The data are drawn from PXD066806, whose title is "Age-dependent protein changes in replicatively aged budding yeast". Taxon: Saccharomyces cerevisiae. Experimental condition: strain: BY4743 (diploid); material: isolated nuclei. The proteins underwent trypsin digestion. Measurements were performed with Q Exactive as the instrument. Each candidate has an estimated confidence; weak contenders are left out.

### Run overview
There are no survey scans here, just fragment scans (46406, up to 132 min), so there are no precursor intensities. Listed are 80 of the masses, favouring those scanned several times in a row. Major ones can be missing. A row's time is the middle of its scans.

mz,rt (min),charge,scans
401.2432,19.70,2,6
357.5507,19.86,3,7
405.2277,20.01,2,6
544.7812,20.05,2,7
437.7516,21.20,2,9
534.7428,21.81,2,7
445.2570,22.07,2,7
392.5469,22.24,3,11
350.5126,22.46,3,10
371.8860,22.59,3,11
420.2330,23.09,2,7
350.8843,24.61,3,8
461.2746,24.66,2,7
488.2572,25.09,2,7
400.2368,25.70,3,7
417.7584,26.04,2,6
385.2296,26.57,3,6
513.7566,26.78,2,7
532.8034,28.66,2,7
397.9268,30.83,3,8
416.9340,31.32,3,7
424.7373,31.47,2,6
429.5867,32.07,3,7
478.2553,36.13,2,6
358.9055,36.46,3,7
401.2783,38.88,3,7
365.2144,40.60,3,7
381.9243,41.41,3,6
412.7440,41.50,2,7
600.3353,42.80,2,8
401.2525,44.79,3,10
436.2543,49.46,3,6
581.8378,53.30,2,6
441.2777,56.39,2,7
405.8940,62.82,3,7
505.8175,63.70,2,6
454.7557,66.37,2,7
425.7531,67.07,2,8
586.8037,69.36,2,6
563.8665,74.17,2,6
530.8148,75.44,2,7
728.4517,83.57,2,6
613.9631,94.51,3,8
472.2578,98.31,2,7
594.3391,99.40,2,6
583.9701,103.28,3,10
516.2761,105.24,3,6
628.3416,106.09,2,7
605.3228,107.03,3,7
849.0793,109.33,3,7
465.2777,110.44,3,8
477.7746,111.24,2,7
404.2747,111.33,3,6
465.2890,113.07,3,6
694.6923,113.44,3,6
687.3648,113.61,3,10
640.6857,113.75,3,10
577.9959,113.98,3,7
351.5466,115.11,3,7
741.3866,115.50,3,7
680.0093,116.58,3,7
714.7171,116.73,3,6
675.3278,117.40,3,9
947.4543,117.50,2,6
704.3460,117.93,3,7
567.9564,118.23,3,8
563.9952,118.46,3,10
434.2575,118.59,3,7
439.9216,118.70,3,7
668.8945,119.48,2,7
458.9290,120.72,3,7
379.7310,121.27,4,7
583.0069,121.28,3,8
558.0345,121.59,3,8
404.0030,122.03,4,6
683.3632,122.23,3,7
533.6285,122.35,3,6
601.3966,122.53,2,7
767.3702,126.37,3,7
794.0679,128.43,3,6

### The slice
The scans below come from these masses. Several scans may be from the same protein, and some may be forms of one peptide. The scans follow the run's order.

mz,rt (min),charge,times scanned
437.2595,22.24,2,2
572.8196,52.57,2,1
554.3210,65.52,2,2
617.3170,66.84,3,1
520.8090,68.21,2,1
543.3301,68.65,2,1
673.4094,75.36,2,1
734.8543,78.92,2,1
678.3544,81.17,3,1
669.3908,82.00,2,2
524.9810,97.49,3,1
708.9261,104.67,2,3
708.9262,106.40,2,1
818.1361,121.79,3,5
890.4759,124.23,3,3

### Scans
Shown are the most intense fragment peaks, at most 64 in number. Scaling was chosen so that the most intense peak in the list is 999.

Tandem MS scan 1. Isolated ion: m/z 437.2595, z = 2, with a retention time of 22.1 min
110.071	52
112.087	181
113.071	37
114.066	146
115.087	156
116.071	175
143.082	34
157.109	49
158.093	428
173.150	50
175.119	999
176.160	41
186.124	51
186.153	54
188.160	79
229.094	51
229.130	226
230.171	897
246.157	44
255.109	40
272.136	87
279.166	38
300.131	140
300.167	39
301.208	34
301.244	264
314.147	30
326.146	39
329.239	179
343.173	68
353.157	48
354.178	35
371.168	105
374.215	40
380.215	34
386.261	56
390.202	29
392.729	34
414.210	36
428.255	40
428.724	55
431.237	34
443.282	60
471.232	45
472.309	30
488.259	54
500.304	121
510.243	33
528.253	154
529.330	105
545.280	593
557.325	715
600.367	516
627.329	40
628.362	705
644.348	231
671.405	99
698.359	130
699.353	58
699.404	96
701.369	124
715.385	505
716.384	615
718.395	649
Peak annotations: 175.119 [y1 +R], 246.157 [y2 +A], 374.215 [y4 +GA], 431.237 [y5 +G], 488.259 [y6 +G], 545.280 [y7 +G], 329.239 [b1 +[+229.1629]-V], 386.261 [b2 +G], 443.282 [b3 +G], 500.304 [b4 +G], 557.325 [b5 +G], 628.362 [b6 +A], 699.404 [b7 +A], 157.109 [y1-H2O], 158.093 [y1-NH3], 229.130 [y2-NH3], 300.167 [y3-NH3], 414.210 [y5-NH3], 471.232 [y6-NH3], 528.253 [y7-NH3], 301.244 [a1], 472.309 [a4], 529.330 [a5], 600.367 [a6], 671.405 [a7], 428.255 [prec-H2O^2], 115.087 [int. AA-CO], 143.082 [int. AA], 229.094 [int. GGGG], 112.087 [imm(R-NH3)], 230.171 [cleaved tag]
ID: [+229.1629]-VGGGGAAR, 99%
From: Small ribosomal subunit protein uS7 (RPS5, P26783)

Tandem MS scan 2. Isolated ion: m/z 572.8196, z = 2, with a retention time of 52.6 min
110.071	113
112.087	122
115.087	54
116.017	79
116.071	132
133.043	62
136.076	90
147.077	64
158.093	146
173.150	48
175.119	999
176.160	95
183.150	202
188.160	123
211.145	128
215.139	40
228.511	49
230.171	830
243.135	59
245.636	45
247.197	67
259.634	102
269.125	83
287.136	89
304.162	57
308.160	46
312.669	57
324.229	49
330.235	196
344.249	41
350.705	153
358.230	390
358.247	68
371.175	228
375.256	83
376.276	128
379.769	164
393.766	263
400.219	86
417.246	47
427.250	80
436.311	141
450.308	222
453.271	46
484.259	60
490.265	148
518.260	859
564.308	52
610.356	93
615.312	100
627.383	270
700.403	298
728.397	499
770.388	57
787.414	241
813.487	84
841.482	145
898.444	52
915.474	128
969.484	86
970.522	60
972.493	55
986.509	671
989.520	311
Peak annotations: 175.119 [y1 +R], 304.162 [y2 +E], 417.246 [y3 +I], 627.383 [y5 +PI], 787.414 [y6 +C[+57.0215]], 358.230 [b1 +[+229.1629]-Q], 518.260 [b2 +C[+57.0215]], 615.312 [b3 +P], 728.397 [b4 +I], 841.482 [b5 +I], 970.522 [b6 +E], 158.093 [y1-NH3], 287.136 [y2-NH3], 400.219 [y3-NH3], 610.356 [y5-NH3], 770.388 [y6-NH3], 330.235 [a1], 490.265 [a2], 700.403 [a4], 813.487 [a5], 564.308 [prec-NH3^2], 183.150 [int. PI-CO], 211.145 [int. PI], 215.139 [int. IE-CO], 243.135 [int. IE], 324.229 [int. PII], 371.175 [int. C[+57.0215]PI], 453.271 [int. PIIE], 484.259 [int. C[+57.0215]PII], 112.087 [imm(R-NH3)], 133.043 [imm(C(cam))], 230.171 [cleaved tag]
ID: [+229.1629]-QC[+57.0215]PIIER, 99%
From: Small ribosomal subunit protein uS7 (RPS5, P26783)

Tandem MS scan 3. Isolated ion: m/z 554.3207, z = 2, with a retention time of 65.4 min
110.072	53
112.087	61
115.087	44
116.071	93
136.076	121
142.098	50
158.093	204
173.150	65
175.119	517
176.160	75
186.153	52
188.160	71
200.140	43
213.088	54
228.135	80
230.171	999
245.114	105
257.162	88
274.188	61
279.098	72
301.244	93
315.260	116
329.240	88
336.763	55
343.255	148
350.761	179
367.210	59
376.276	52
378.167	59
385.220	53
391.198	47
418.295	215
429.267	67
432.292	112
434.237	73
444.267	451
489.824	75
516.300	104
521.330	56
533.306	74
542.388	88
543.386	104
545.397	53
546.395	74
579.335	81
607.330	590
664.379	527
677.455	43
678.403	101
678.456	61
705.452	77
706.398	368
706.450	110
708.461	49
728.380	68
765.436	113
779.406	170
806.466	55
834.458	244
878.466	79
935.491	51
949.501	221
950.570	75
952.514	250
Peak annotations: 175.119 [y1 +R], 274.188 [y2 +V], 664.379 [y5 +YVQ], 779.406 [y6 +D], 329.240 [b1 +[+229.1629]-V], 444.267 [b2 +D], 607.330 [b3 +Y], 706.398 [b4 +V], 834.458 [b5 +Q], 158.093 [y1-NH3], 257.162 [y2-NH3], 385.220 [y3-NH3], 301.244 [a1], 579.335 [a3], 678.403 [a4], 806.466 [a5], 200.140 [int. VQ-CO], 228.135 [int. VQ], 279.098 [int. DY], 378.167 [int. DYV], 391.198 [int. YVQ], 112.087 [imm(R-NH3)], 136.076 [imm(Y)], 230.171 [cleaved tag]
ID: [+229.1629]-VDYVQVR, 99%
From: Small ribosomal subunit protein uS7 (RPS5, P26783)

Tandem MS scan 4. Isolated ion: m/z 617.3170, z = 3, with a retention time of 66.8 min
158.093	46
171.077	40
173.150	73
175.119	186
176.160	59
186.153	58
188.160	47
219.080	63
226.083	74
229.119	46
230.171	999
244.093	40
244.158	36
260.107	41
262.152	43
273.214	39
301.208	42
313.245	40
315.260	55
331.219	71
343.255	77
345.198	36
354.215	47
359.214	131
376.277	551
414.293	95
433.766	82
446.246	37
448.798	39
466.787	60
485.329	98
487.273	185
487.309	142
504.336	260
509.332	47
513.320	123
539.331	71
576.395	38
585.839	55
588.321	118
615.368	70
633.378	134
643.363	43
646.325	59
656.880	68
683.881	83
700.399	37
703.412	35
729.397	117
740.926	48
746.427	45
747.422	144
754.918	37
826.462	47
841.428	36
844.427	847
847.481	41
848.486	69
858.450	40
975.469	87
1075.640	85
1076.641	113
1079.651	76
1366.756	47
Peak annotations: 376.277 [y1 +K[+229.1629]], 504.336 [y2 +Q], 633.378 [y3 +E], 747.422 [y4 +N], 359.214 [b1 +[+229.1629]-E], 487.273 [b2 +Q], 729.397 [b4 +EL], 844.427 [b5 +D], 975.469 [b6 +M], 487.309 [y2-NH3], 244.158 [y2-NH3^2], 615.368 [y3-H2O], 858.450 [y5-NH3], 331.219 [a1], 588.321 [a3], 226.083 [int. NE-H2O], 229.119 [int. LD], 244.093 [int. NE], 260.107 [int. MQ], 230.171 [cleaved tag]
ID: [+229.1629]-EQELDMQNEQK[+229.1629], 99%
From: U3 small nucleolar RNA-associated protein 6 (UTP6, Q02354)

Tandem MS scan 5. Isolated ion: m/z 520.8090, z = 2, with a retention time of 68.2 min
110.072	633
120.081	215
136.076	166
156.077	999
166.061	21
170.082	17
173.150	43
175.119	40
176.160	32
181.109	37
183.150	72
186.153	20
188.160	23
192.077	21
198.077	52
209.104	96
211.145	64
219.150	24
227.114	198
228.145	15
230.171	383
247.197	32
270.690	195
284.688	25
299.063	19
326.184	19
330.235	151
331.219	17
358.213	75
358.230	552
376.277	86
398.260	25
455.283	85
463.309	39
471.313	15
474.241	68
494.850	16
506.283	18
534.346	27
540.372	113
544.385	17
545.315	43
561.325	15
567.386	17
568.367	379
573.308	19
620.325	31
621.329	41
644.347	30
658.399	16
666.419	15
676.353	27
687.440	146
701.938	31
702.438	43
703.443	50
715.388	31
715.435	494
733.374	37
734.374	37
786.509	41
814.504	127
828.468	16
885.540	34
Peak annotations: 156.077 [y1 +H], 227.114 [y2 +A], 326.184 [y3 +V], 358.230 [b1 +[+229.1629]-Q], 455.283 [b2 +P], 568.367 [b3 +I], 715.435 [b4 +F], 814.504 [b5 +V], 885.540 [b6 +A], 209.104 [y2-H2O], 330.235 [a1], 540.372 [a3], 687.440 [a4], 786.509 [a5], 183.150 [int. PI-CO], 211.145 [int. PI], 358.213 [int. PIF], 110.072 [imm(H)], 120.081 [imm(F)], 230.171 [cleaved tag]
ID: [+229.1629]-QPIFVAH, 98%
From: Small ribosomal subunit protein uS7 (RPS5, P26783)

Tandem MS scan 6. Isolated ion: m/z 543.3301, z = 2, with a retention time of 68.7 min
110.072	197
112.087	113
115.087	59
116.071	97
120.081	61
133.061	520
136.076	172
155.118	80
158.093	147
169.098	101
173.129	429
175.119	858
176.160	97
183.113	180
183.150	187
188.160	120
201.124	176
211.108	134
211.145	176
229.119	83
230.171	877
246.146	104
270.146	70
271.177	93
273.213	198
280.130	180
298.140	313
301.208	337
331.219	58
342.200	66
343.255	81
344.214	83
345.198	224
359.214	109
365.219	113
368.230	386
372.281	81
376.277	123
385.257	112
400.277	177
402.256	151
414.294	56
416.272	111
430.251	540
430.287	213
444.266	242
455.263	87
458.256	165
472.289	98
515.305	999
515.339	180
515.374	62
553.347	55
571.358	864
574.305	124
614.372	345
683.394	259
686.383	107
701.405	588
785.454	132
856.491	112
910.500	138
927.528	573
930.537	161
Peak annotations: 175.119 [y1 +R], 385.257 [y3 +PL], 472.289 [y4 +S], 571.358 [y5 +V], 686.383 [y6 +D], 785.454 [y7 +V], 301.208 [b1 +[+229.1629]-A], 400.277 [b2 +V], 515.305 [b3 +D], 614.372 [b4 +V], 701.405 [b5 +S], 158.093 [y1-NH3], 271.177 [y2-NH3], 368.230 [y3-NH3], 455.263 [y4-NH3], 553.347 [y5-H2O], 683.394 [b5-H2O], 273.213 [a1], 372.281 [a2], 183.150 [int. PL-CO], 211.145 [int. PL], 112.087 [imm(R-NH3)], 230.171 [cleaved tag]
ID: [+229.1629]-AVDVSPLR, 99%
From: Small ribosomal subunit protein uS7 (RPS5, P26783)

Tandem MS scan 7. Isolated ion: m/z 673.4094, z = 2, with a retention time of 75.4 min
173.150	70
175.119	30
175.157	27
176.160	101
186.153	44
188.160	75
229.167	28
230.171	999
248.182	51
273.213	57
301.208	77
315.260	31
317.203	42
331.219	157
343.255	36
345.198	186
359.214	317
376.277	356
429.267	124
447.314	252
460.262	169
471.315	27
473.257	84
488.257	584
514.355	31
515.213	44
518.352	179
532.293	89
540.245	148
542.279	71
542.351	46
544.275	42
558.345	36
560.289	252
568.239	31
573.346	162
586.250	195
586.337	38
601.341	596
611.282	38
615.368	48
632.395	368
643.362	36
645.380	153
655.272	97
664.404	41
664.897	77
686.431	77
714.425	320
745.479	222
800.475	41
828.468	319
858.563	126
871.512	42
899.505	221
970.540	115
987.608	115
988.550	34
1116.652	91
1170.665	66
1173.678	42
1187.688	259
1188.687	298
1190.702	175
Peak annotations: 376.277 [y1 +K[+229.1629]], 447.314 [y2 +A], 518.352 [y3 +A], 632.395 [y4 +N], 745.479 [y5 +I], 858.563 [y6 +L], 987.608 [y7 +E], 359.214 [b1 +[+229.1629]-E], 488.257 [b2 +E], 601.341 [b3 +L], 714.425 [b4 +I], 828.468 [b5 +N], 899.505 [b6 +A], 970.540 [b7 +A], 615.368 [y4-NH3], 331.219 [a1], 460.262 [a2], 573.346 [a3], 686.431 [a4], 800.475 [a5], 871.512 [a6], 664.404 [prec-H2O^2], 664.897 [prec-NH3^2], 230.171 [cleaved tag]
ID: [+229.1629]-EELINAAK[+229.1629], 99%
From: Small ribosomal subunit protein uS7 (RPS5, P26783)

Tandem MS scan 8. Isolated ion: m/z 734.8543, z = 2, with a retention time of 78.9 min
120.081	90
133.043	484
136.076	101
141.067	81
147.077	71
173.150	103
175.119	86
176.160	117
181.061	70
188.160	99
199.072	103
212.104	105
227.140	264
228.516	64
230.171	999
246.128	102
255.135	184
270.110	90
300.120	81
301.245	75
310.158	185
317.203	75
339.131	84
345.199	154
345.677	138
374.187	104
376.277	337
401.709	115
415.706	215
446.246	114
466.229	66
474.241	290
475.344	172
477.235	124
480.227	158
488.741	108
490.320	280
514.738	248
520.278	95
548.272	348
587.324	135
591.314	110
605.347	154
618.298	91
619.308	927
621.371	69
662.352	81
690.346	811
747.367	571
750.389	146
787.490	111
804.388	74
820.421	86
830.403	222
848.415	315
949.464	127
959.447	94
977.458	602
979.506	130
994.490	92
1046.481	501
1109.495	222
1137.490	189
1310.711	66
Peak annotations: 317.203 [b1 +[+229.1629]-S], 477.235 [b2 +C[+57.0215]], 548.272 [b3 +A], 619.308 [b4 +A], 690.346 [b5 +A], 747.367 [b6 +G], 848.415 [b7 +T], 977.458 [b8 +E], 1137.490 [b9 +C[+57.0215]], 474.241 [y4-H2O], 830.403 [b7-H2O], 959.447 [b8-H2O], 520.278 [a3], 591.314 [a4], 662.352 [a5], 820.421 [a7], 949.464 [a8], 1109.495 [a9], 133.043 [imm(C(cam))], 230.171 [cleaved tag]
ID: [+229.1629]-SC[+57.0215]AAAGTEC[+57.0215]LIS, 99%
From: Trypsin (P00761, Sus scrofa), a common contaminant

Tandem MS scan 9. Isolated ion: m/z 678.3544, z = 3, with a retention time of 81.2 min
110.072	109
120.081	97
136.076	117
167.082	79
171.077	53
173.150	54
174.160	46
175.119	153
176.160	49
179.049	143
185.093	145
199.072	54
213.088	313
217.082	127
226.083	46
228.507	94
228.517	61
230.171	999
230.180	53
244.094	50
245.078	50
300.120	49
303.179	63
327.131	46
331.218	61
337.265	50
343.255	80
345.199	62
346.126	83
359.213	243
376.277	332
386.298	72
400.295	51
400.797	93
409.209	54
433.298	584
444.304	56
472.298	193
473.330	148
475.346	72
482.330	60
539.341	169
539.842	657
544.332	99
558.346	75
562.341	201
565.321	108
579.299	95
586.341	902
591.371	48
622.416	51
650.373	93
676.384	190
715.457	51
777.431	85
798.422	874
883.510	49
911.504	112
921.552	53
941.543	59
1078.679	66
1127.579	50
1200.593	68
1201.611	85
Peak annotations: 376.277 [y1 +K[+229.1629]], 433.298 [y2 +G], 562.341 [y3 +E], 676.384 [y4 +N], 777.431 [y5 +T], 359.213 [b1 +[+229.1629]-E], 472.298 [b2 +L], 586.341 [b3 +N], 798.422 [b5 +PD], 911.504 [b6 +I], 1127.579 [b8 +TD], 544.332 [y3-H2O], 331.218 [a1], 444.304 [a2], 558.346 [a3], 883.510 [a6], 185.093 [int. PD-CO], 199.072 [int. TD-H2O], 213.088 [int. PD], 217.082 [int. TD], 226.083 [int. NE-H2O], 244.094 [int. NE], 245.078 [int. DE], 327.131 [int. NPD], 346.126 [int. TDE], 230.171 [cleaved tag]
ID: [+229.1629]-ELNPDITDETNEGK[+229.1629], 99%
From: Eukaryotic initiation factor 4F subunit p150 (TIF4631, P39935)

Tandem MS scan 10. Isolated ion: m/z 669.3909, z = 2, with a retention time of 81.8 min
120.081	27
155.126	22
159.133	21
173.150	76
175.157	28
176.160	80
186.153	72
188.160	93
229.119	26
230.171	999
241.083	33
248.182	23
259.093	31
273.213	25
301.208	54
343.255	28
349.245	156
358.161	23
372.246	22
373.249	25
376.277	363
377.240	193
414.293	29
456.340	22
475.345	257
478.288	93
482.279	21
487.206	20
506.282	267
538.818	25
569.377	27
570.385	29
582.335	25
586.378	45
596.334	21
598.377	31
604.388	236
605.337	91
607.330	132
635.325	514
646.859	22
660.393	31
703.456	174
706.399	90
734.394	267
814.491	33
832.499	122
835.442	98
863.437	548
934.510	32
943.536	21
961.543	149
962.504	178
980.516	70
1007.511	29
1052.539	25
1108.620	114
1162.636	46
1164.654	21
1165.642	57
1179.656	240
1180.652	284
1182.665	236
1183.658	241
Peak annotations: 376.277 [y1 +K[+229.1629]], 475.345 [y2 +V], 604.388 [y3 +E], 703.456 [y4 +V], 832.499 [y5 +E], 961.543 [y6 +E], 377.240 [b1 +[+229.1629]-F], 506.282 [b2 +E], 635.325 [b3 +E], 734.394 [b4 +V], 863.437 [b5 +E], 962.504 [b6 +V], 586.378 [y3-H2O], 814.491 [y5-H2O], 943.536 [y6-H2O], 349.245 [a1], 478.288 [a2], 607.330 [a3], 706.399 [a4], 835.442 [a5], 934.510 [a6], 229.119 [int. EV], 241.083 [int. EE-H2O], 259.093 [int. EE], 358.161 [int. EEV], 487.206 [int. EEVE], 120.081 [imm(F)], 230.171 [cleaved tag]
ID: [+229.1629]-FEEVEVK[+229.1629], 99%
From: Small ribosomal subunit protein uS7 (RPS5, P26783)

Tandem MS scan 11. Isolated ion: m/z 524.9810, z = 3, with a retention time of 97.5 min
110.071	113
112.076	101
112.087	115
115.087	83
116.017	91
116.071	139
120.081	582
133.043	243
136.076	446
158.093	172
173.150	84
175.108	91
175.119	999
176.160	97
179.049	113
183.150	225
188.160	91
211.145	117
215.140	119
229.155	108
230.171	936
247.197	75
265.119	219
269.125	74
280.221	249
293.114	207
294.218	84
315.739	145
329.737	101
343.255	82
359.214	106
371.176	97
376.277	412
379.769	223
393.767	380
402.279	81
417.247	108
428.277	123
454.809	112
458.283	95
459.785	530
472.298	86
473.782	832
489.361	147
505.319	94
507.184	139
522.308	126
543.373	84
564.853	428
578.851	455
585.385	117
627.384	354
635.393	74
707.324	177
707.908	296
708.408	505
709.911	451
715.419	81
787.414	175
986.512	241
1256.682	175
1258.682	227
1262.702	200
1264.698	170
Relative to scan 2, this peptide measures about 428.30 Da heavier. Recurring here: that scan's y1, y3, y5 and y6.
Peak annotations: 175.119 [y1 +R], 417.247 [y3 +IE], 627.384 [y5 +PI], 787.414 [y6 +C[+57.0215]], 986.512 [y8 +AQ], 294.218 [b1^2 +[+229.1629]-K[+229.1629]], 329.737 [b2^2 +A], 393.767 [b3^2 +Q], 473.782 [b4^2 +C[+57.0215]], 522.308 [b5^2 +P], 578.851 [b6^2 +I], 635.393 [b7^2 +I], 158.093 [y1-NH3], 371.176 [int. C[+57.0215]PI], 112.087 [imm(R-NH3)], 133.043 [imm(C(cam))], 230.171 [cleaved tag]
ID: [+229.1629]-K[+229.1629]AQC[+57.0215]PIIER, 99%
From: Small ribosomal subunit protein uS7 (RPS5, P26783)

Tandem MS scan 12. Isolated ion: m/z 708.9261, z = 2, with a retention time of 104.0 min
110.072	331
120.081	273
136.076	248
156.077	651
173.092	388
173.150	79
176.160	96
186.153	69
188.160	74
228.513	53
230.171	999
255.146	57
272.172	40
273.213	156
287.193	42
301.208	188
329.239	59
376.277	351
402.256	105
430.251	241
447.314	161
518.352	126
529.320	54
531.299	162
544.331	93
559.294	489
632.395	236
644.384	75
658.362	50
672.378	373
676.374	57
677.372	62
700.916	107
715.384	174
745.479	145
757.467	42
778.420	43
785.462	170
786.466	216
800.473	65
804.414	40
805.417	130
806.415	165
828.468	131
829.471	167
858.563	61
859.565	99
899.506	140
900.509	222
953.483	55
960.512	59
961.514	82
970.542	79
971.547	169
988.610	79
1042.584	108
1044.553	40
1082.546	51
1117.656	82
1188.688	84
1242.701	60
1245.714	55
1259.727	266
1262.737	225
Compared with scan 7, this peptide measures about 71.03 Da heavier. Recurring here: scan 7's y1, y2, y3, y4, y5 and y6. Shifted by that mass: scan 7's b1 to 430.251 (b2 here), b2 to 559.294 (b3 here), b3 to 672.378 (b4 here), b4 to 785.462 (b5 here), b5 to 899.506 (b6 here).
Peak annotations: 376.277 [y1 +K[+229.1629]], 447.314 [y2 +A], 518.352 [y3 +A], 632.395 [y4 +N], 745.479 [y5 +I], 858.563 [y6 +L], 301.208 [b1 +[+229.1629]-A], 430.251 [b2 +E], 559.294 [b3 +E], 672.378 [b4 +L], 785.462 [b5 +I], 899.506 [b6 +N], 970.542 [b7 +A], 273.213 [a1], 402.256 [a2], 531.299 [a3], 644.384 [a4], 757.467 [a5], 230.171 [cleaved tag]
ID: [+229.1629]-AEELINAAK[+229.1629], 99%
From: Small ribosomal subunit protein uS7 (RPS5, P26783)

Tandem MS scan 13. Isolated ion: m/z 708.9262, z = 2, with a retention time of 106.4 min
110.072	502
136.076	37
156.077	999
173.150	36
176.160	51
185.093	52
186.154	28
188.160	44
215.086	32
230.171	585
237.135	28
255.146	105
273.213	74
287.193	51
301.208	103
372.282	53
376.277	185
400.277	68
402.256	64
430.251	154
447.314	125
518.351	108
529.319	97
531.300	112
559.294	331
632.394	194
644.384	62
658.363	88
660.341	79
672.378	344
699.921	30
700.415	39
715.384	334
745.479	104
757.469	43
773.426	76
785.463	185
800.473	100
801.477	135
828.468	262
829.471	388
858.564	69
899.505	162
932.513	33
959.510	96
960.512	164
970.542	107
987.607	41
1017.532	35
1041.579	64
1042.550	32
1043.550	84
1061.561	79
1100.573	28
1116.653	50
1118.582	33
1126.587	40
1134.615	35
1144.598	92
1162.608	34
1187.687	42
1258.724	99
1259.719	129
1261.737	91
The same precursor as scan 12, but 2 min later. Recurring here: scan 12's b6, b7, y1, y2, y3, y4, y5 and y6.
Peak annotations: 376.277 [y1 +K[+229.1629]], 447.314 [y2 +A], 518.351 [y3 +A], 632.394 [y4 +N], 745.479 [y5 +I], 858.564 [y6 +L], 987.607 [y7 +E], 1116.653 [y8 +E], 301.208 [b1 +[+229.1629]-A], 430.251 [b2 +E], 559.294 [b3 +E], 672.378 [b4 +L], 785.463 [b5 +I], 899.505 [b6 +N], 970.542 [b7 +A], 1041.579 [b8 +A], 273.213 [a1], 402.256 [a2], 531.300 [a3], 644.384 [a4], 757.469 [a5], 699.921 [prec-H2O^2], 700.415 [prec-NH3^2], 230.171 [cleaved tag]
ID: [+229.1629]-AEELINAAK[+229.1629], 99%
From: Small ribosomal subunit protein uS7 (RPS5, P26783)

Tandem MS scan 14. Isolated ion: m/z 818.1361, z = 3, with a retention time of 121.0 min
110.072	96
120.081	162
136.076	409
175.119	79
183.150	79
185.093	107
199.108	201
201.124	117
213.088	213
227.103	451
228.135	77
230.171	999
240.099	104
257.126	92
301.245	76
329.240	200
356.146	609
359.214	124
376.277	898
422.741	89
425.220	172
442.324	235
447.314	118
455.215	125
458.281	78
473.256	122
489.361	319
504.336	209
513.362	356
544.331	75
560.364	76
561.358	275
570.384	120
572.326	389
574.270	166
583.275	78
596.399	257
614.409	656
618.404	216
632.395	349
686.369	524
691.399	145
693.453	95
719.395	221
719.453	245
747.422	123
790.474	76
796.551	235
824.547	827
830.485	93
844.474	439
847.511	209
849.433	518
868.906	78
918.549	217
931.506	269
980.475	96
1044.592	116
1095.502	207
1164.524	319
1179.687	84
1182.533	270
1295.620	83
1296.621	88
Peak annotations: 376.277 [y1 +K[+229.1629]], 489.361 [y2 +I], 618.404 [y3 +E], 719.453 [y4 +T], 847.511 [y5 +Q], 918.549 [y6 +A], 329.240 [b1 +[+229.1629]-V], 442.324 [b2 +L], 513.362 [b3 +A], 614.409 [b4 +T], 824.547 [b6 +PI], 1179.687 [b9 +PEE], 830.485 [y5-NH3], 596.399 [b4-H2O], 693.453 [b5-H2O], 301.245 [a1], 796.551 [a6], 356.146 [int. PEE], 455.215 [int. PEEV], 583.275 [int. PEEVQ], 230.171 [cleaved tag]
ID: [+229.1629]-VLATPIPEEVQQAQTEIK[+229.1629], 99%
From: Small ribosomal subunit protein uS7 (RPS5, P26783)

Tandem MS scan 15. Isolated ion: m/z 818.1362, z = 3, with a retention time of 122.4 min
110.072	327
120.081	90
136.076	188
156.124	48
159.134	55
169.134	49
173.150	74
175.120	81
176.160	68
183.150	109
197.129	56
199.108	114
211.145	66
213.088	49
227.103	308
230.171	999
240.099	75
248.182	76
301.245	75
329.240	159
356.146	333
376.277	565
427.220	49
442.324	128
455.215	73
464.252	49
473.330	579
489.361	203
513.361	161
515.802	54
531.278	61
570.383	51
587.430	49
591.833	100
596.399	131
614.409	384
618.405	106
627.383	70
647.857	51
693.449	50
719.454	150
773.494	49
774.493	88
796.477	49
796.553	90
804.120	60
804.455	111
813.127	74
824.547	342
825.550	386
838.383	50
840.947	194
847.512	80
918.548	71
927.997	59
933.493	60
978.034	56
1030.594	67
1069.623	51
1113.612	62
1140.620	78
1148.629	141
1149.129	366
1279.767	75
The same precursor as scan 14. Recurring here: scan 14's b4, b6, y1, y2, y3, y4, y5 and y6.
Peak annotations: 376.277 [y1 +K[+229.1629]], 489.361 [y2 +I], 618.405 [y3 +E], 719.454 [y4 +T], 847.512 [y5 +Q], 918.548 [y6 +A], 329.240 [b1 +[+229.1629]-V], 442.324 [b2 +L], 513.361 [b3 +A], 614.409 [b4 +T], 824.547 [b6 +PI], 596.399 [b4-H2O], 693.449 [b5-H2O], 301.245 [a1], 796.553 [a6], 356.146 [int. PEE], 455.215 [int. PEEV], 230.171 [cleaved tag]
ID: [+229.1629]-VLATPIPEEVQQAQTEIK[+229.1629], 99%
From: Small ribosomal subunit protein uS7 (RPS5, P26783)

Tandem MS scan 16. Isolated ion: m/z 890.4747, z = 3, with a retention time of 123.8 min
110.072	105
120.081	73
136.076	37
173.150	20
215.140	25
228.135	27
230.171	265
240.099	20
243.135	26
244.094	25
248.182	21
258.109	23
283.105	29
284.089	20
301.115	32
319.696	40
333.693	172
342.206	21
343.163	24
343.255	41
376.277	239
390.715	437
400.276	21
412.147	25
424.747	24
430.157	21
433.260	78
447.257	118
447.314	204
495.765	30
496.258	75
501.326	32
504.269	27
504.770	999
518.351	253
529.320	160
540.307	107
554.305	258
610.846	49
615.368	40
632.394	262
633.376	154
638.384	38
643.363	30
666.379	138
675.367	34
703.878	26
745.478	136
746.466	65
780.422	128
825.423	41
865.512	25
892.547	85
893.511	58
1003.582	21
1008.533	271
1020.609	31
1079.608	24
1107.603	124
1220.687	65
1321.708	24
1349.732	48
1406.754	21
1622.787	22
Peak annotations: 376.277 [y1 +K[+229.1629]], 447.314 [y2 +A], 518.351 [y3 +A], 632.394 [y4 +N], 745.478 [y5 +I], 892.547 [y6 +F], 1020.609 [y7 +Q], 343.255 [b1 +[+229.1629]-L], 400.276 [b2 +G], 529.320 [b3 +E], 666.379 [b4 +H], 333.693 [b4^2], 780.422 [b5 +N], 390.715 [b5^2], 893.511 [b6 +I], 447.257 [b6^2], 1008.533 [b7 +D], 504.770 [b7^2], 1107.603 [b8 +V], 554.305 [b8^2], 1220.687 [b9 +L], 610.846 [b9^2], 1349.732 [b10 +E], 675.367 [b10^2], 1406.754 [b11 +G], 703.878 [b11^2], 825.423 [b13^2 +NE], 615.368 [y4-NH3], 1003.582 [y7-NH3], 495.765 [b7-H2O^2], 496.258 [b7-NH3^2], 501.326 [a3], 638.384 [a4], 865.512 [a6], 1079.608 [a8], 215.140 [int. LE-CO], 228.135 [int. NI], 240.099 [int. EQ-H2O], 243.135 [int. LE], 244.094 [int. NE], 258.109 [int. EQ], 283.105 [int. EGN-H2O], 301.115 [int. EGN], 342.206 [int. VLE], 343.163 [int. NID], 430.157 [int. EGNE], 110.072 [imm(H)], 120.081 [imm(F)], 230.171 [cleaved tag]
ID: [+229.1629]-LGEHNIDVLEGNEQFINAAK[+229.1629], 99%
From: Trypsin (P00761, Sus scrofa), a common contaminant

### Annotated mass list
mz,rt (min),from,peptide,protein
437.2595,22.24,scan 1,[+229.1629]-VGGGGAAR,RPS5
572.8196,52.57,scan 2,[+229.1629]-QC[+57.0215]PIIER,RPS5
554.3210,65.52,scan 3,[+229.1629]-VDYVQVR,RPS5
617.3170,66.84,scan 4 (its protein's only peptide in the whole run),[+229.1629]-EQELDMQNEQK[+229.1629],UTP6 (rests on one peptide)
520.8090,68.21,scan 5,[+229.1629]-QPIFVAH,RPS5
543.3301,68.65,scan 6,[+229.1629]-AVDVSPLR,RPS5
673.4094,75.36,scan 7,[+229.1629]-EELINAAK[+229.1629],RPS5
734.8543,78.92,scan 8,[+229.1629]-SC[+57.0215]AAAGTEC[+57.0215]LIS,"Trypsin (P00761) of Sus scrofa, a contaminant"
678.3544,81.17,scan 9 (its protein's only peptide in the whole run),[+229.1629]-ELNPDITDETNEGK[+229.1629],TIF4631 (rests on one peptide)
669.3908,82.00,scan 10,[+229.1629]-FEEVEVK[+229.1629],RPS5
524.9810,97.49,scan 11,[+229.1629]-K[+229.1629]AQC[+57.0215]PIIER,RPS5
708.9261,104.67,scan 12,[+229.1629]-AEELINAAK[+229.1629],RPS5
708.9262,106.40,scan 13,[+229.1629]-AEELINAAK[+229.1629],RPS5
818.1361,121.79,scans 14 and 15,[+229.1629]-VLATPIPEEVQQAQTEIK[+229.1629],RPS5
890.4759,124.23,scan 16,[+229.1629]-LGEHNIDVLEGNEQFINAAK[+229.1629],"Trypsin (P00761) of Sus scrofa, a contaminant"

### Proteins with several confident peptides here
- Scans 1, 2, 3, 5, 6, 7, 10, 11, 12, 13, 14 and 15: 10 peptides of Small ribosomal subunit protein uS7 (RPS5, P26783). These scans cover residues 24-41, 48-54, 59-72, 84-92, 149-156, 159-166 and 195-203 of its 225 residues.
- Scans 8 and 16: 2 peptides of Trypsin (P00761, Sus scrofa), a common contaminant. These scans cover residues 58-77 and 116-127 of its 231 residues.